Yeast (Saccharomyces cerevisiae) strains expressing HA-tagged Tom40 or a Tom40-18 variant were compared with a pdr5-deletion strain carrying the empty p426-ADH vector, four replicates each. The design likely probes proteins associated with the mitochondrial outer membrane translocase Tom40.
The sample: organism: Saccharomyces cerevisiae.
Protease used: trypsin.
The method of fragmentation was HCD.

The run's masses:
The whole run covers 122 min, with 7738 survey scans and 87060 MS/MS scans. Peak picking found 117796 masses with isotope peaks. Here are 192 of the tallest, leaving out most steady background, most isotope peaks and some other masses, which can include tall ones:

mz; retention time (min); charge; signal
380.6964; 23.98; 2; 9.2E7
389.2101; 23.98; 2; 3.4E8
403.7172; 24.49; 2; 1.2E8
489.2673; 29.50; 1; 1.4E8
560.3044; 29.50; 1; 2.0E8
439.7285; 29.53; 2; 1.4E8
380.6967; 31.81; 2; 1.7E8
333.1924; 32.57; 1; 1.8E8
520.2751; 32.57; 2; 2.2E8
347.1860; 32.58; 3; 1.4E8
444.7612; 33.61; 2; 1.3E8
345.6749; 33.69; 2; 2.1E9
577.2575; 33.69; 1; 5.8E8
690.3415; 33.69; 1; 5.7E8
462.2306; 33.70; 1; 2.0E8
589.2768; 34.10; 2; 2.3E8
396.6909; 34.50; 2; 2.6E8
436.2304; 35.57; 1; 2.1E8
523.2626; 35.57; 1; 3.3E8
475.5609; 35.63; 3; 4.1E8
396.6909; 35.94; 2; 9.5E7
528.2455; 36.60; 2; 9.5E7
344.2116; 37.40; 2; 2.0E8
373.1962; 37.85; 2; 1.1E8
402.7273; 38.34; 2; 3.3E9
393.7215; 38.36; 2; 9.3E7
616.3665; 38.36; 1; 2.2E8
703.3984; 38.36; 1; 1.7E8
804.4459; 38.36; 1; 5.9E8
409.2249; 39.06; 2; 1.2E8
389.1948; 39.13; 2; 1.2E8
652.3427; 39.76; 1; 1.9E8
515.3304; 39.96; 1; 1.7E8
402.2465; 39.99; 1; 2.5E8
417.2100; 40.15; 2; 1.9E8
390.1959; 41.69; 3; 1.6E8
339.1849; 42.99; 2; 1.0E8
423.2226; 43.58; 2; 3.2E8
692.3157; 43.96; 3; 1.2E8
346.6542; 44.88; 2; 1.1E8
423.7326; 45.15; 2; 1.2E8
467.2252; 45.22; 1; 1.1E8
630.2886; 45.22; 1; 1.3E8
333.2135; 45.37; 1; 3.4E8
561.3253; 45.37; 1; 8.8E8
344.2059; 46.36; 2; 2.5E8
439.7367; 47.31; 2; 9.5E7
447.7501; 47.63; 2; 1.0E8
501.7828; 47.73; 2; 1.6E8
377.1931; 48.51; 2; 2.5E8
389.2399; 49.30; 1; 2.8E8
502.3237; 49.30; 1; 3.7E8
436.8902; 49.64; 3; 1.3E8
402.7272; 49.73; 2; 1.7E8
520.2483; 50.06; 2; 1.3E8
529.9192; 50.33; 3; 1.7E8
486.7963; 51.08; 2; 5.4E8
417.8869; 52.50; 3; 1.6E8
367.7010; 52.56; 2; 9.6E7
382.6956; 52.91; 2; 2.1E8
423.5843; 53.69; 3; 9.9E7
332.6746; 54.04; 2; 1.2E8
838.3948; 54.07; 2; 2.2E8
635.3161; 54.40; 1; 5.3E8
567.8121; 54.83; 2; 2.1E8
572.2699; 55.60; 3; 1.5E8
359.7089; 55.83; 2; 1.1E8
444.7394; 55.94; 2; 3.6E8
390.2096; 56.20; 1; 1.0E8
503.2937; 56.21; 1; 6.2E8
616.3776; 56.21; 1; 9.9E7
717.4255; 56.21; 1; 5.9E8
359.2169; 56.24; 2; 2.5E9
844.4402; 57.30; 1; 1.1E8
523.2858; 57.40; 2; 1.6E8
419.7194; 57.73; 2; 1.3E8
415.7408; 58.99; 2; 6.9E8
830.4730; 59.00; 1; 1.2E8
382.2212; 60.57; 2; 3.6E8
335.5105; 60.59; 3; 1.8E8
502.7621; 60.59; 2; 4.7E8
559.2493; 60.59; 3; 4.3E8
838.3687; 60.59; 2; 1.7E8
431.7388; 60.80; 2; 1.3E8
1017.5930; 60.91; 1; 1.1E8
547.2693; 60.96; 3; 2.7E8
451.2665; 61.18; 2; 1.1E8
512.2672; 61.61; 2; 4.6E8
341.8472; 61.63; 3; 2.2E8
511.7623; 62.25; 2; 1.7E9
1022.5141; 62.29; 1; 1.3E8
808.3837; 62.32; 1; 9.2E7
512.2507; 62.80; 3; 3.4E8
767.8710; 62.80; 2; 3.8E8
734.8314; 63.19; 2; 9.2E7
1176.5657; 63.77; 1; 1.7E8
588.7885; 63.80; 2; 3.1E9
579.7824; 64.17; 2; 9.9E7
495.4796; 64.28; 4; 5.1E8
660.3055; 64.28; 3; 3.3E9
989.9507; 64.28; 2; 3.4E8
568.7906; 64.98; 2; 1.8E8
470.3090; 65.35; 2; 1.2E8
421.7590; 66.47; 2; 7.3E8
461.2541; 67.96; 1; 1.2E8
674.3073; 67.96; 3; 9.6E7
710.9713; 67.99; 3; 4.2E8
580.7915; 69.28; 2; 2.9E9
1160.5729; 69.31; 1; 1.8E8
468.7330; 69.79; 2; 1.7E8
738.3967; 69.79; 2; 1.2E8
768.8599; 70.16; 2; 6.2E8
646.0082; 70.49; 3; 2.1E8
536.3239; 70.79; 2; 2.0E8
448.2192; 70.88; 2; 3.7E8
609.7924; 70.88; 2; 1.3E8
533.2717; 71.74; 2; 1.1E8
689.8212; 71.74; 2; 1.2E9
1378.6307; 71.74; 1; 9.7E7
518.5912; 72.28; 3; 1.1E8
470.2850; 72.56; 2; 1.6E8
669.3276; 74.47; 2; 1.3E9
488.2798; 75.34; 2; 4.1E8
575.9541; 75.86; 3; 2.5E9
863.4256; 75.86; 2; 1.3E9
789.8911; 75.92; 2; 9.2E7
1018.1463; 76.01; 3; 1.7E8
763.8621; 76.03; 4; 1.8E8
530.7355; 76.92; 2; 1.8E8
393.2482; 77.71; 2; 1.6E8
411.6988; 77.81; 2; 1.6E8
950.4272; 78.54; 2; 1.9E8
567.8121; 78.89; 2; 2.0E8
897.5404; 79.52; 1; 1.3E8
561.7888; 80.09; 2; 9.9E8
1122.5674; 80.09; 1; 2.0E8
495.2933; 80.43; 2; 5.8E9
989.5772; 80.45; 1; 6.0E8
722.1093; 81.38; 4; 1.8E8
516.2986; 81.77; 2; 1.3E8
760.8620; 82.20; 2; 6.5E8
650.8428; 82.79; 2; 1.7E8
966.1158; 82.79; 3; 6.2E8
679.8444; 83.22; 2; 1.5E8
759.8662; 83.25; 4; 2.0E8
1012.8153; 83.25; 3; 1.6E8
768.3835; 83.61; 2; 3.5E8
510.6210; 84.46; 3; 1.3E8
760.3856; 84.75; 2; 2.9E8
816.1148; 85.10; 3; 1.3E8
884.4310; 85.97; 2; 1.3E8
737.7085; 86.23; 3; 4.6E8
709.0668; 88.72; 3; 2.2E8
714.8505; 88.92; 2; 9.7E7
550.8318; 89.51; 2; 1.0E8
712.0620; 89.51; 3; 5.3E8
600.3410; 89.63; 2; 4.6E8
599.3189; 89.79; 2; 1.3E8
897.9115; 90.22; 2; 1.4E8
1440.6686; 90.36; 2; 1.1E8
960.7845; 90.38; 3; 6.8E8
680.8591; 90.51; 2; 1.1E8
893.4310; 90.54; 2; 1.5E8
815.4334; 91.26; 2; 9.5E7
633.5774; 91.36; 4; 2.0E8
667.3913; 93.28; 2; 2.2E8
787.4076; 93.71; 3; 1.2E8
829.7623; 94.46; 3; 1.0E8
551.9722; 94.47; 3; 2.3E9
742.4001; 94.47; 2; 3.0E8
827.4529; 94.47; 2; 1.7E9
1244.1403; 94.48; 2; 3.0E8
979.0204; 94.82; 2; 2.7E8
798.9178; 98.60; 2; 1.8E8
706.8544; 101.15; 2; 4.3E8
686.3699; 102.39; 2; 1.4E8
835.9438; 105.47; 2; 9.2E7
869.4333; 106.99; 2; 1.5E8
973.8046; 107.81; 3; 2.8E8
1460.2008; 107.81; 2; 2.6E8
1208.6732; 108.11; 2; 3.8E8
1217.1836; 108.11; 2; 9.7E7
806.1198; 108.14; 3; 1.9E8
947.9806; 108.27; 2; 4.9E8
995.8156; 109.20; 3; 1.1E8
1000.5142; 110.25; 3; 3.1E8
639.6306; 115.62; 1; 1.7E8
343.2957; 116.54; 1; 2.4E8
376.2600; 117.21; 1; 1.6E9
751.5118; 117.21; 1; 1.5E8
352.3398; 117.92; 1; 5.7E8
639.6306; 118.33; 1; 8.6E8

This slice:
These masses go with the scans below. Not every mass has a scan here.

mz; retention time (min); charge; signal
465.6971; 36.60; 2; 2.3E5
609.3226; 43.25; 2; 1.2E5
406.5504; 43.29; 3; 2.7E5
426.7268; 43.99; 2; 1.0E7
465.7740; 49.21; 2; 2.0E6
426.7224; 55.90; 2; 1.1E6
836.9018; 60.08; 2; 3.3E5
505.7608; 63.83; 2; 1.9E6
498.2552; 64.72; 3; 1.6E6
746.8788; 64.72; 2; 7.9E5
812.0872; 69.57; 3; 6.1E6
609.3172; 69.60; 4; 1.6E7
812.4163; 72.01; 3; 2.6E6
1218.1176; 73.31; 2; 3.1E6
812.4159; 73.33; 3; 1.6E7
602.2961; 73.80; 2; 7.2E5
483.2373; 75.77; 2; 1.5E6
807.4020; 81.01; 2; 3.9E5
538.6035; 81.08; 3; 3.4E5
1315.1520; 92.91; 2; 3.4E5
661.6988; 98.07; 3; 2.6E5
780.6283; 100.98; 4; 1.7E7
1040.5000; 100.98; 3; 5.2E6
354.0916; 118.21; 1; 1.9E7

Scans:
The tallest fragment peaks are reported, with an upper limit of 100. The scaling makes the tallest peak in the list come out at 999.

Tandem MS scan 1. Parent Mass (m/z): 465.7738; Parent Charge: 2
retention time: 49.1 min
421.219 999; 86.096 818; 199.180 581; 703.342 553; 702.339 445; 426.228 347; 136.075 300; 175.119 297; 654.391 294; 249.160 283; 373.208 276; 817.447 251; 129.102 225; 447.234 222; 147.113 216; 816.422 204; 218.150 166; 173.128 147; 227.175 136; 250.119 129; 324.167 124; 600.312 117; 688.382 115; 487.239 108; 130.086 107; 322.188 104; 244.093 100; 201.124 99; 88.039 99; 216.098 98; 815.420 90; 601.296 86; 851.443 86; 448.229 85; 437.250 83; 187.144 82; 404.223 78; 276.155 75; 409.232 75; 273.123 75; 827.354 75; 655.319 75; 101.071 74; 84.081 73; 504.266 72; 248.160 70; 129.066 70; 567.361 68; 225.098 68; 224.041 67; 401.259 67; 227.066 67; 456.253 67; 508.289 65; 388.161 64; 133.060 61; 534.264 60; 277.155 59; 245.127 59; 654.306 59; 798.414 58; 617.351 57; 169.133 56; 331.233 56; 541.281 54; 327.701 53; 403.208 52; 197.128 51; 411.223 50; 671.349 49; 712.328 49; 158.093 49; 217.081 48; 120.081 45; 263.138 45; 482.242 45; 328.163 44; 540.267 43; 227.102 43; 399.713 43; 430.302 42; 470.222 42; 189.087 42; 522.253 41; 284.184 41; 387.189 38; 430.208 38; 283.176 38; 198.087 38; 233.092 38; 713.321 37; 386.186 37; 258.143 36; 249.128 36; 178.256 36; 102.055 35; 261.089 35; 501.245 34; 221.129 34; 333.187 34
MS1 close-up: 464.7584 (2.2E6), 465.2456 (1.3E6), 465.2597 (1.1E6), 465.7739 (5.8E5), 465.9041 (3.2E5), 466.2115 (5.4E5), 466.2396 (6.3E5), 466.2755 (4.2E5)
Ions assigned:
  147.113 y1
  218.150 y2
  331.233 y3
  430.302 y4
  567.361 y5
  284.184 y5++
  654.391 y6
  327.701 y6++
  409.232 y7++
  277.155 b2
  501.245 b4
  600.312 b5
  129.102 y1-H2O
  130.086 y1-NH3
  201.124 y2-NH3
  249.160 a2
  324.167 int(SHV)
  388.161 int(YSH)
  437.250 int(SHVI)
  84.081 K-NH3 immonium
  86.096 L/I immonium
  136.075 Y immonium
ID: IYSHVIAK - 0.99

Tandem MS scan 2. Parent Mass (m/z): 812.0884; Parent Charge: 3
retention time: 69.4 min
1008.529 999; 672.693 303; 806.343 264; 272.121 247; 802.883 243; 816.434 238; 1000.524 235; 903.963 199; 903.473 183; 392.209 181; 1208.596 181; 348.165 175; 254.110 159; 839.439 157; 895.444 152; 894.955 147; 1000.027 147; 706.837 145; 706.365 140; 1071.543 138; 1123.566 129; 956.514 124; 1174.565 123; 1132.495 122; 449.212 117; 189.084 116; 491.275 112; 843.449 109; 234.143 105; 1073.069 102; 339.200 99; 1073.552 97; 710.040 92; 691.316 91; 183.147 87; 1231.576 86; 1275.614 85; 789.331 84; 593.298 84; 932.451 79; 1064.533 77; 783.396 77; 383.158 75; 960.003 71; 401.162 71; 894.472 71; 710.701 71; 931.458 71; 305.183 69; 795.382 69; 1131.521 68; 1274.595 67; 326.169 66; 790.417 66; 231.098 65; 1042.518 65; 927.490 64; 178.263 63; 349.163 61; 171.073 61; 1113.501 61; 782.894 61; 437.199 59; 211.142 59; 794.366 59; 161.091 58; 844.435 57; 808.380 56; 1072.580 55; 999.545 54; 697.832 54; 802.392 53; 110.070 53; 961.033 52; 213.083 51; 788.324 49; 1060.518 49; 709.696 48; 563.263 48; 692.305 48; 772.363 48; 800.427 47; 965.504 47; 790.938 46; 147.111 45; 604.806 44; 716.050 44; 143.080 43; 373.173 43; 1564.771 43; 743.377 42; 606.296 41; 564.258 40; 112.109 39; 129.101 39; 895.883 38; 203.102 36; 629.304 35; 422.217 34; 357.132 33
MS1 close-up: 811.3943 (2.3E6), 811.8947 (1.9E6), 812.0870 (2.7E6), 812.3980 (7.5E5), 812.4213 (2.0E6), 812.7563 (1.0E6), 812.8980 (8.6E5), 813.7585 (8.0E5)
Ions assigned:
  437.199 y4
  593.298 y5
  843.449 y7
  422.217 y7++
  956.514 y8
  1071.543 y9
  1208.596 y10
  604.806 y10++
  1564.771 y13
  782.894 y13++
  839.439 y14++
  903.473 y15++
  960.003 y16++
  1008.529 y17++
  1073.069 y18++
  1123.566 y19++
  189.084 b2
  629.304 b6
  999.545 b17++
  894.472 y15-H2O++
  894.955 y15-NH3++
  1000.027 y17-NH3++
  1064.533 y18-NH3++
  171.073 b2-H2O
  272.121 b3-H2O
  401.162 b4-H2O
  161.091 a2
  339.200 int(PIQ)
  110.070 H immonium
  783.396 y13++ isotope
  1000.524 y17-NH3++ isotope
ID: STTEPIQLNNKHDLHLRPGTY - 0.99

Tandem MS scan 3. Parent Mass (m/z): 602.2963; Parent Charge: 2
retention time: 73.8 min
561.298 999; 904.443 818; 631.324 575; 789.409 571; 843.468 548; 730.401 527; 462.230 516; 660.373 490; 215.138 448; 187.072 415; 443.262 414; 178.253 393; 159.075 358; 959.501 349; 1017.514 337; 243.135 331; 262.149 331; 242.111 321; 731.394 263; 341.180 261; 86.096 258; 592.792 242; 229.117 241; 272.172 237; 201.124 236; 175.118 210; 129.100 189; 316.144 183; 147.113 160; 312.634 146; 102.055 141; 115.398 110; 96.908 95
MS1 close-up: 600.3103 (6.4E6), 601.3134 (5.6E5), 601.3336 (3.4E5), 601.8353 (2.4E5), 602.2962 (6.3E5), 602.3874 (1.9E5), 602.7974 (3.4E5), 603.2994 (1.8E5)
Ions assigned:
  175.118 y1
  262.149 y2
  462.230 y4
  561.298 y5
  660.373 y6
  789.409 y7
  904.443 y8
  1017.514 y9
  187.072 b2
  159.075 a2
  201.124 int(LD-CO)
  215.138 int(EL-CO)
  229.117 int(LD)
  243.135 int(EL)
  86.096 L/I immonium
  102.055 E immonium
ID: GELDEVVAESR - 0.99

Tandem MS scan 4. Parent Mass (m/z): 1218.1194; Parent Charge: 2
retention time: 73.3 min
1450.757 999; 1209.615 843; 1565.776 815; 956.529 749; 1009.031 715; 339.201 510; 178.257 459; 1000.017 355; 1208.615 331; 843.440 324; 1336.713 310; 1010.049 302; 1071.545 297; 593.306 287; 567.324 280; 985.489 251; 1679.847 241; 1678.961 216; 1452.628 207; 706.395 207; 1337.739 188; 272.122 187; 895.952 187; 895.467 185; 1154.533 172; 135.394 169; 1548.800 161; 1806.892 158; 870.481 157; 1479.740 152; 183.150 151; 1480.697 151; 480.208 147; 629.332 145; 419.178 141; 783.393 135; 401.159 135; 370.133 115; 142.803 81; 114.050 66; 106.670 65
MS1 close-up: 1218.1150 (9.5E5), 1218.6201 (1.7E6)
Relative to scan 2, this peptide measures about 0.98 Da heavier. Shared peaks include scan 2's y5, y7, y8, y9 and y10. Shifted by that mass, divided by the ion's charge: that scan's b17++ to 1000.017, y13 to 1565.776, y13++ to 783.393, y17++ to 1009.031.
Ions assigned:
  593.306 y5
  706.395 y6
  843.440 y7
  956.529 y8
  1071.545 y9
  1208.615 y10
  1336.713 y11
  1450.757 y12
  1565.776 y13
  783.393 y13++
  1806.892 y15
  1009.031 y17++
  419.178 b4
  985.489 b9
  1000.017 b17++
  895.467 y15-NH3++
  272.122 b3-H2O
  401.159 b4-H2O
  1209.615 parent-NH3++
  339.201 int(PIQ)
ID: STTEPIQLN[Deamidated]NKHDLHLRPGTY - 0.95

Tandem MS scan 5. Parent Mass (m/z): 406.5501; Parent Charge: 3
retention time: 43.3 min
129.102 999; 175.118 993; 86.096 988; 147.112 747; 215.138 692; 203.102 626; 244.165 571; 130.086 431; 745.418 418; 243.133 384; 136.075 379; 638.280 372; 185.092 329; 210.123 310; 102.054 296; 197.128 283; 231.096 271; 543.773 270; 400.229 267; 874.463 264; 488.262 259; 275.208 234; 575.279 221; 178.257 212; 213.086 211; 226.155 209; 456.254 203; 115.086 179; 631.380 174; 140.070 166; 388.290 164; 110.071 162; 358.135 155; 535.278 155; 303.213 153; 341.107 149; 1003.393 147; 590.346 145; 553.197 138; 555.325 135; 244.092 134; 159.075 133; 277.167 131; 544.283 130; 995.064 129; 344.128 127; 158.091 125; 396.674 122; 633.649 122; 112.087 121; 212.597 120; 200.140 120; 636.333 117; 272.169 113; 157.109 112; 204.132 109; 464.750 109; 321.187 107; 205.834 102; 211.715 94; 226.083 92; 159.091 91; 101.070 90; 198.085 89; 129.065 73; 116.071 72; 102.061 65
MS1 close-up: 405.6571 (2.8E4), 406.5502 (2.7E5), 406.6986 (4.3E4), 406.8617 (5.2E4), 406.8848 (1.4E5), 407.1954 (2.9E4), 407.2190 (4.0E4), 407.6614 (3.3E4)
Ions assigned:
  147.112 y1
  275.208 y2
  388.290 y3
  631.380 y5
  745.418 y6
  874.463 y7
  488.262 y8++
  243.133 b2
  129.102 y1-H2O
  130.086 y1-NH3
  543.773 y9-H2O++
  215.138 a2
  358.135 int(NDQ)
  86.096 L/I immonium
  101.070 Q immonium
  102.054 E immonium
ID: IETENDQLKK - 0.99

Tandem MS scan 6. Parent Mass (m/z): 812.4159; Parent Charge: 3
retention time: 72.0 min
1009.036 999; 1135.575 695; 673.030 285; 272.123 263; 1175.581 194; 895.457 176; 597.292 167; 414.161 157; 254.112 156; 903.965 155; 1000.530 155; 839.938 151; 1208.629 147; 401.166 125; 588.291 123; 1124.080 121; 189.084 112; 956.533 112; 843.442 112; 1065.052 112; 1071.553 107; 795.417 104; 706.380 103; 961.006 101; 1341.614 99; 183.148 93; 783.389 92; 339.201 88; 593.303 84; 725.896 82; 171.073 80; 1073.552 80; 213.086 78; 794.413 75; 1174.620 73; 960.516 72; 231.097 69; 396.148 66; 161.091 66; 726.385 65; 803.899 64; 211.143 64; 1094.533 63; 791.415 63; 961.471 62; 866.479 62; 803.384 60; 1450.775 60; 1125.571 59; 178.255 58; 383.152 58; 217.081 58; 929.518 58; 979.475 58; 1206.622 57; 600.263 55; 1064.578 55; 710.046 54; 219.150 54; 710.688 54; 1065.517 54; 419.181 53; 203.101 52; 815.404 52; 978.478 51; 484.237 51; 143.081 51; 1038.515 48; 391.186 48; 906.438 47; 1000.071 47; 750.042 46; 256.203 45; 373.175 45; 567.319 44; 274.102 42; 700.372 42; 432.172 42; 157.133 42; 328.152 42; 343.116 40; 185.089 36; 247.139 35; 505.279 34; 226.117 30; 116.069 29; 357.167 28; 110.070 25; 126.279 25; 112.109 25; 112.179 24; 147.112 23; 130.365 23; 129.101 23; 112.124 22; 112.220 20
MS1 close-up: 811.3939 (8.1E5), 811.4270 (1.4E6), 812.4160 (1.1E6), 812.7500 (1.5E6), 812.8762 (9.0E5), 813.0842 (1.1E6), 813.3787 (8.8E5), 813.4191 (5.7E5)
Same neutral mass as scan 4, at another charge. A modification may sit on another residue here, which would move the fragments between the two sites. Shared peaks include that scan's y5, y6, y7, y8, y9, y10, y13++ and y17++.
Ions assigned:
  593.303 y5
  706.380 y6
  843.442 y7
  956.533 y8
  1071.553 y9
  1208.629 y10
  726.385 y12++
  783.389 y13++
  839.938 y14++
  903.965 y15++
  960.516 y16++
  1009.036 y17++
  1073.552 y18++
  1124.080 y19++
  1174.620 y20++
  189.084 b2
  419.181 b4
  895.457 y15-NH3++
  1000.530 y17-NH3++
  1065.052 y18-NH3++
  171.073 b2-H2O
  272.123 b3-H2O
  401.166 b4-H2O
  161.091 a2
  183.148 int(PI-CO)
  203.101 int(TT)
  211.143 int(PI)
  213.086 int(TE-H2O)
  231.097 int(TE)
  328.152 int(TEP)
  339.201 int(PIQ)
  110.070 H immonium
ID: STTEPIQLNN[Deamidated]KHDLHLRPGTY - 0.60; STTEPIQLN[Deamidated]NKHDLHLRPGTY - 0.35
The peaks do not settle the modification site.

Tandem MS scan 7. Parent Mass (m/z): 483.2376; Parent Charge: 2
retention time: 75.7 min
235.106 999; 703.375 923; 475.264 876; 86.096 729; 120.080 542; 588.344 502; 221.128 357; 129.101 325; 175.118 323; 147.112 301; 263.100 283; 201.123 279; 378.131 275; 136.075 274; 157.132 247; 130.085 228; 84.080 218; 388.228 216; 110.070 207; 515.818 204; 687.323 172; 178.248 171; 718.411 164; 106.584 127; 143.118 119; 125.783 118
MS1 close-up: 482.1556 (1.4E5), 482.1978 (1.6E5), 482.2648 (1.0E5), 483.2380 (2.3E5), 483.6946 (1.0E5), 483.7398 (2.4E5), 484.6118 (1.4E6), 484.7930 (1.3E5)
Ions assigned:
  175.118 y1
  388.228 y3
  475.264 y4
  588.344 y5
  703.375 y6
  263.100 b2
  378.131 b3
  235.106 a2
  201.123 int(IS)
  86.096 L/I immonium
  120.080 F immonium
ID: DFDISVNR - 0.99

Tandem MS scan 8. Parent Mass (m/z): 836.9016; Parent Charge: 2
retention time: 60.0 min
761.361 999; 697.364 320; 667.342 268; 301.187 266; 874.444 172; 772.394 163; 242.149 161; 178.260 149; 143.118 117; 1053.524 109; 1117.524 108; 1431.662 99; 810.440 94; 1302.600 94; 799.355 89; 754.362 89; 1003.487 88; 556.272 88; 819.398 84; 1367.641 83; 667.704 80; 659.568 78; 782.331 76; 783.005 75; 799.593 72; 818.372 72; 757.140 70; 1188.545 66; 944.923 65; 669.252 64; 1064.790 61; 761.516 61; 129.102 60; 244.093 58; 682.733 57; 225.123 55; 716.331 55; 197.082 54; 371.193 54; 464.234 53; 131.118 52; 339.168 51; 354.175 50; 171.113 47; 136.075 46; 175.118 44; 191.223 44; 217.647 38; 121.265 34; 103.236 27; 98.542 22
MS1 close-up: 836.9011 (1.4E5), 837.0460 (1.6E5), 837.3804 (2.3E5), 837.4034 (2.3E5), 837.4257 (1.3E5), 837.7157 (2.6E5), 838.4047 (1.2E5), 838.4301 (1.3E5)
Ions assigned:
  175.118 y1
  761.361 y7
  874.444 y8
  1003.487 y9
  1117.524 y10
  1302.600 y12
  1431.662 y13
  716.331 y13++
  242.149 b2
  371.193 b3
  556.272 b5
  799.355 b7
  697.364 y7-CH4SO
  1053.524 y10-CH4SO
  225.123 b2-NH3
  782.331 b7-NH3
  244.093 int(EN)
ID: IQENANEIPTGSM[Oxidation]PR - 0.99

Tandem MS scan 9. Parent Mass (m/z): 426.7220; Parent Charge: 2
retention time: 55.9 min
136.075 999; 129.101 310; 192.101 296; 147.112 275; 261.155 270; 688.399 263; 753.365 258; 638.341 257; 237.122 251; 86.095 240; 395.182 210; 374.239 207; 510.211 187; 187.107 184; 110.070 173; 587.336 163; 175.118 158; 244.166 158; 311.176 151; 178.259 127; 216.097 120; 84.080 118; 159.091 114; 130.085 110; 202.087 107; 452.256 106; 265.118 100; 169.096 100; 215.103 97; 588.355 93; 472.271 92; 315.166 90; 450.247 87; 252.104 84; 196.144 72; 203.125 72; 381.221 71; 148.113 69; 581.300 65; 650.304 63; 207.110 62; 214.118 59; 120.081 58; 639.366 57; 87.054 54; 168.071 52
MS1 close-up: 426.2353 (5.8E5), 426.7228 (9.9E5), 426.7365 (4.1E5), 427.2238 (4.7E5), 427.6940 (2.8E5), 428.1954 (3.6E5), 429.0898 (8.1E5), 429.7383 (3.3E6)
Ions assigned:
  147.112 y1
  244.166 y2
  381.221 y3
  452.256 y4
  638.341 y5
  753.365 y6
  215.103 b2
  129.101 y1-H2O
  130.085 y1-NH3
  187.107 a2
  395.182 int(WAH)
  84.080 K-NH3 immonium
  110.070 H immonium
  159.091 W immonium
ID: VDWAHPK - 0.99

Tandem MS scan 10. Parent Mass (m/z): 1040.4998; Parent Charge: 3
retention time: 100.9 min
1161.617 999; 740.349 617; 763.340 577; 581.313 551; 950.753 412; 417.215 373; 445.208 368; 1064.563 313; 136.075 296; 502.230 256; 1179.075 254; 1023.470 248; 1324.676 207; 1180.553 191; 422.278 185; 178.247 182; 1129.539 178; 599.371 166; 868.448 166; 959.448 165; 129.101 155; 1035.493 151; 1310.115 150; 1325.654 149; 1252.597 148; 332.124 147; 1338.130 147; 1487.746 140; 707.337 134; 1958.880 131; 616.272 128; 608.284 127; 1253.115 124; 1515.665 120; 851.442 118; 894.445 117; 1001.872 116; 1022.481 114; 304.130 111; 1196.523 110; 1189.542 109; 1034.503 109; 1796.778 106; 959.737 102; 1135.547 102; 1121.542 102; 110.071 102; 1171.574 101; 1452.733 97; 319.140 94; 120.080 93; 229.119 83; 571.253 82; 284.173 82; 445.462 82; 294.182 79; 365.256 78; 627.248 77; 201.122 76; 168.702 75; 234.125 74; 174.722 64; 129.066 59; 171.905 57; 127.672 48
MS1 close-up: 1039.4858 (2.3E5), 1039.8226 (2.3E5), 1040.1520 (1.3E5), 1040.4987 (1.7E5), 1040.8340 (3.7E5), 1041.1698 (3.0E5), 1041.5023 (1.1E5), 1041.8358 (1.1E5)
Ions assigned:
  284.173 y2
  740.349 y6
  868.448 y7
  1064.563 y9
  1161.617 y10
  581.313 y10++
  1324.676 y11
  1487.746 y12
  894.445 y14++
  1129.539 y18++
  1179.075 y19++
  1252.597 y20++
  1338.130 y22++
  332.124 b3
  445.208 b4
  502.230 b5
  616.272 b6
  763.340 b7
  1958.880 b16
  129.101 y1-H2O
  304.130 a3
  417.215 a4
  1034.503 parent-H2O+++
  294.182 int(PPV)
  319.140 int(GNF)
  422.278 int(PPVK)
  110.071 H immonium
  120.080 F immonium
  136.075 Y immonium
ID: [-17.0265]-QGYLGNFVNNEIHYYYPPVKPQGC[+71.0371]HK - 0.90

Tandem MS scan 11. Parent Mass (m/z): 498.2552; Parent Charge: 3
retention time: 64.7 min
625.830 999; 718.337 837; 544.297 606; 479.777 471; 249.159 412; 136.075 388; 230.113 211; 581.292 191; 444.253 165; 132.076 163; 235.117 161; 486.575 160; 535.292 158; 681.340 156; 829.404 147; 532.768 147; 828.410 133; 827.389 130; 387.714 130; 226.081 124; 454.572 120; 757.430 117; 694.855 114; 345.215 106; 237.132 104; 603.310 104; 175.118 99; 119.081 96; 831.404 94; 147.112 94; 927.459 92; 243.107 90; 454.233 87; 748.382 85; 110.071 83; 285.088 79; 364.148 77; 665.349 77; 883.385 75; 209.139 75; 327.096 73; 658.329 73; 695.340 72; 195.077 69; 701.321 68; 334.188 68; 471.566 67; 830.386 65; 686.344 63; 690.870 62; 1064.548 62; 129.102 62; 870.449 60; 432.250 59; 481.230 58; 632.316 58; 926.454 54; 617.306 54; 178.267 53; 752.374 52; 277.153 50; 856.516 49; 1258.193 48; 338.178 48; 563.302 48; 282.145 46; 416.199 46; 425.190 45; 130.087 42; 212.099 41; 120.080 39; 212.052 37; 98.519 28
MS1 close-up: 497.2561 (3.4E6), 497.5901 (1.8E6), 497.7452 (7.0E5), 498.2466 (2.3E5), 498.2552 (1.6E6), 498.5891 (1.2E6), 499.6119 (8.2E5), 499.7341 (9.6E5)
Ions assigned:
  175.118 y1
  338.178 y5++
  387.714 y6++
  444.253 y7++
  479.777 y8++
  544.297 y9++
  625.830 y10++
  243.107 b2
  658.329 y5-NH3
  535.292 y9-H2O++
  617.306 y10-NH3++
  681.340 y11-NH3++
  226.081 b2-NH3
  701.321 b6-H2O
  364.148 int(YEA)
  136.075 Y immonium
ID: NQYEALVETNRR - 0.99

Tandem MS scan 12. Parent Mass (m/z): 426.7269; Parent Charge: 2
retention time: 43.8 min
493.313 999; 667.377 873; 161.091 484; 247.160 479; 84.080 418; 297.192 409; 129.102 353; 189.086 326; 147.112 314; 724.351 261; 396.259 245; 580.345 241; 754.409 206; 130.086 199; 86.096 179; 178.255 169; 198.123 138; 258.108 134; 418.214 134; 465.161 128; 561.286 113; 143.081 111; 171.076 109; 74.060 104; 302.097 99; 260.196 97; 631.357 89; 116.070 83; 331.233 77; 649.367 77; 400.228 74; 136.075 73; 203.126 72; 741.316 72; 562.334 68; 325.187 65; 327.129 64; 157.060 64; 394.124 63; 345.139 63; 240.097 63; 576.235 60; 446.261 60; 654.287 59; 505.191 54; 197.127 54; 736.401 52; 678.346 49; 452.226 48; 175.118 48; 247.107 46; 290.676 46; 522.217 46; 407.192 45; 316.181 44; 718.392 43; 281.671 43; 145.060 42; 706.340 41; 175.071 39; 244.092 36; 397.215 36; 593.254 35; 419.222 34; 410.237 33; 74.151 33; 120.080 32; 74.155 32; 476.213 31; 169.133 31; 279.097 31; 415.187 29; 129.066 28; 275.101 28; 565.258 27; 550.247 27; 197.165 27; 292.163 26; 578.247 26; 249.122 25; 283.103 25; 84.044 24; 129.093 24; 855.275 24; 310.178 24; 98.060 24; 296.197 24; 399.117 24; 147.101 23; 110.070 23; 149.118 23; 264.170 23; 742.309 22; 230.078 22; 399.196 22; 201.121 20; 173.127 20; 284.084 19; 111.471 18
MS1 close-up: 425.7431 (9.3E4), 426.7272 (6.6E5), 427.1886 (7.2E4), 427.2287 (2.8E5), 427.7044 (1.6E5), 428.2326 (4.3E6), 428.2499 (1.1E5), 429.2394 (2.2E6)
Ions assigned:
  147.112 y1
  260.196 y2
  331.233 y3
  446.261 y4
  561.286 y5
  724.351 y6
  292.163 b2
  407.192 b3
  522.217 b4
  593.254 b5
  706.340 b6
  129.102 y1-H2O
  130.086 y1-NH3
  505.191 b4-NH3
  576.235 b5-NH3
  264.170 a2
  565.258 a5
  678.346 a6
  418.214 parent-NH3++
  84.080 K-NH3 immonium
  86.096 L/I immonium
  136.075 Y immonium
ID: KYDDAIK - 0.99

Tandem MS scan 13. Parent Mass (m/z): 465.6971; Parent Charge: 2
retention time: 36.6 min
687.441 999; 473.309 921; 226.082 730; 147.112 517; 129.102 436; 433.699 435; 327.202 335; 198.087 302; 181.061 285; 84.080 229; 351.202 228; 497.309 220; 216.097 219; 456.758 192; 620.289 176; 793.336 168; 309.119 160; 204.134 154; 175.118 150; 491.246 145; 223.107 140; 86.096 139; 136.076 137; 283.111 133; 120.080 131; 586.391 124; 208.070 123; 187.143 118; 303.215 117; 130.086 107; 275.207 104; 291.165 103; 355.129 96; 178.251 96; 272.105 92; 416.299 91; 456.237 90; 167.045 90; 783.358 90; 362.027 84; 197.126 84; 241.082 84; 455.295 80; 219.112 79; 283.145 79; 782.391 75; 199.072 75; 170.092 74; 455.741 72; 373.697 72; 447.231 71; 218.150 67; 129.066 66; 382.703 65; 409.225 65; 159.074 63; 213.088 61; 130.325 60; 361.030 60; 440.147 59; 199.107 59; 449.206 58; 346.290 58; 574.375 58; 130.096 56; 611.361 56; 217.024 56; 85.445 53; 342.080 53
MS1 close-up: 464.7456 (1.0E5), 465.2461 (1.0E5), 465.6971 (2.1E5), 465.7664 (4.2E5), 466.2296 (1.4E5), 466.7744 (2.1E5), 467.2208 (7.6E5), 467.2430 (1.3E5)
Ions assigned:
  147.112 y1
  204.134 y2
  291.165 y3
  491.246 y5
  620.289 y6
  783.358 y7
  440.147 b3
  129.102 y1-H2O
  130.086 y1-NH3
  283.111 a2
  433.699 parent-CH4SO++
  84.080 K-NH3 immonium
  136.076 Y immonium
ID: M[Oxidation]YEEASGK - 0.90

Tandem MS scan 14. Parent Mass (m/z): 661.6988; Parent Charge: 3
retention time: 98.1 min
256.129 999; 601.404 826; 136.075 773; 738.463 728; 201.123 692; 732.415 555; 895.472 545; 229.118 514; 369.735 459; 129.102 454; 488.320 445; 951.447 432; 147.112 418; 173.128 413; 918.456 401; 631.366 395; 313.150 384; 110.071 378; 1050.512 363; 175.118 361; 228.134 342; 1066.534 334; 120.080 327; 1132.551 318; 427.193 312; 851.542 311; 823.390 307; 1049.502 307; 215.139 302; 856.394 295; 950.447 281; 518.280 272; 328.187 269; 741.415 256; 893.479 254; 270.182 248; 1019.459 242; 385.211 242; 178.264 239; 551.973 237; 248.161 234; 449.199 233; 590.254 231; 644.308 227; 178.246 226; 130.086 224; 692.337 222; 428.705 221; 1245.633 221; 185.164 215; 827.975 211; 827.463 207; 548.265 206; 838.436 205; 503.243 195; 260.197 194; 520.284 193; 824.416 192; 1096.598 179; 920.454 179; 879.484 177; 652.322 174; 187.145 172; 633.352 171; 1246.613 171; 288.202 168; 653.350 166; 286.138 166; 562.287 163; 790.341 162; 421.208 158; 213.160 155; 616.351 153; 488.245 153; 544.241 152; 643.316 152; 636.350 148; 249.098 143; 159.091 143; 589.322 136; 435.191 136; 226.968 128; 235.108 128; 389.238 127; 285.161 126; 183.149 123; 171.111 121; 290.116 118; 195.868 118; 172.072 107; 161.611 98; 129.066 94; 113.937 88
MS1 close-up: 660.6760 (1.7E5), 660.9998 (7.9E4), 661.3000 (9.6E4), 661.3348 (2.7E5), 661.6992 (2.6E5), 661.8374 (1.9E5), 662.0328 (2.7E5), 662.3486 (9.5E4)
Ions assigned:
  175.118 y1
  288.202 y2
  488.320 y4
  601.404 y5
  738.463 y6
  369.735 y6++
  851.542 y7
  827.463 y13++
  201.123 b2
  856.394 b7
  428.705 b7++
  1019.459 b8
  1132.551 b9
  1245.633 b10
  173.128 a2
  110.071 H immonium
  120.080 F immonium
  136.075 Y immonium
ID: SLEHQNFYLLHLSLLR - 0.99

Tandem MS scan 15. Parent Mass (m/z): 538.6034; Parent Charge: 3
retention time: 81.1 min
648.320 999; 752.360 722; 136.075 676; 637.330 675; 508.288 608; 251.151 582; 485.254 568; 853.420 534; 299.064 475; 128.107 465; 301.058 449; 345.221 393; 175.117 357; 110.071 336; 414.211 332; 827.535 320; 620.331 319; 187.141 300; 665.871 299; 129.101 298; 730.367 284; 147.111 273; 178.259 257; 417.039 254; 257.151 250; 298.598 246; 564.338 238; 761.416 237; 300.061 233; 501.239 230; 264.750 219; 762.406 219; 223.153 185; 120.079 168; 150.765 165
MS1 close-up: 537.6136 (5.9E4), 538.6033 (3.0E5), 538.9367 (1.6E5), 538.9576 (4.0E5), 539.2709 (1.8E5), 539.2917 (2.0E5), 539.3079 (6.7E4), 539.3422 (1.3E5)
Ions assigned:
  175.117 y1
  345.221 y3
  508.288 y4
  637.330 y5
  752.360 y6
  853.420 y7
  251.151 b2
  414.211 b3
  485.254 b4
  648.320 b5
  730.367 y12-NH3++
  223.153 a2
  110.071 H immonium
  136.075 Y immonium
ID: HIYAYLTDEYAVR - 0.99

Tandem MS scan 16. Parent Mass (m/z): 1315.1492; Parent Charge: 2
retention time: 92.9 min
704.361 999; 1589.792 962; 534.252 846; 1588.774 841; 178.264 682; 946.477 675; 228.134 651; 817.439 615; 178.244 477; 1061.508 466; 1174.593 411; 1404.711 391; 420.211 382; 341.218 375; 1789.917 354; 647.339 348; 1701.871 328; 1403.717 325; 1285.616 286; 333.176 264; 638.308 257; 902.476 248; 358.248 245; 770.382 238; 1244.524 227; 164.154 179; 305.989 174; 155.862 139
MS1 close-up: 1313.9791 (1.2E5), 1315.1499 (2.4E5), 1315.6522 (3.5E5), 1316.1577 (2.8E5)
Ions assigned:
  333.176 y3
  420.211 y4
  534.252 y5
  647.339 y6
  704.361 y7
  817.439 y8
  946.477 y9
  1061.508 y10
  1174.593 y11
  1403.717 y13
  1588.774 y15
  1701.871 y16
  228.134 b2
  341.218 b3
  770.382 b7
  1285.616 y12-NH3
  638.308 b6-NH3
  1404.711 y13 isotope
ID: INLQGEDASLGQTQLDELGINSGEK - 0.99

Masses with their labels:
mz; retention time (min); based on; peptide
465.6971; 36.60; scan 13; M[Oxidation]YEEASGK
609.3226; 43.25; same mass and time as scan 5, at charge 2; IETENDQLKK
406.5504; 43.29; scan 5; IETENDQLKK
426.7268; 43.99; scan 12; KYDDAIK
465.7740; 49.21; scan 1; IYSHVIAK
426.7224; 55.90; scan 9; VDWAHPK
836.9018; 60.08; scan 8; IQENANEIPTGSM[Oxidation]PR
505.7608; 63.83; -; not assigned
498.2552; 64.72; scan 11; NQYEALVETNRR
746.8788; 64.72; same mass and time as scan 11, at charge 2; NQYEALVETNRR
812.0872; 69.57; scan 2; STTEPIQLNNKHDLHLRPGTY
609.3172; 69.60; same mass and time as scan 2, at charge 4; STTEPIQLNNKHDLHLRPGTY
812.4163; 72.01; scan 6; STTEPIQLNN[Deamidated]KHDLHLRPGTY (site uncertain)
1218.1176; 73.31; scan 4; STTEPIQLN[Deamidated]NKHDLHLRPGTY
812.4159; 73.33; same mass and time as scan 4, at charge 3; STTEPIQLN[Deamidated]NKHDLHLRPGTY
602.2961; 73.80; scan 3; GELDEVVAESR
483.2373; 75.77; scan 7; DFDISVNR
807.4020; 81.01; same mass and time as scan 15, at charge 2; HIYAYLTDEYAVR
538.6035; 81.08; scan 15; HIYAYLTDEYAVR
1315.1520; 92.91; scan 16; INLQGEDASLGQTQLDELGINSGEK
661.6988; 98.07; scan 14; SLEHQNFYLLHLSLLR
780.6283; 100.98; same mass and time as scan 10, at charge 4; [-17.0265]-QGYLGNFVNNEIHYYYPPVKPQGC[+71.0371]HK
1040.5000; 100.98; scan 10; [-17.0265]-QGYLGNFVNNEIHYYYPPVKPQGC[+71.0371]HK
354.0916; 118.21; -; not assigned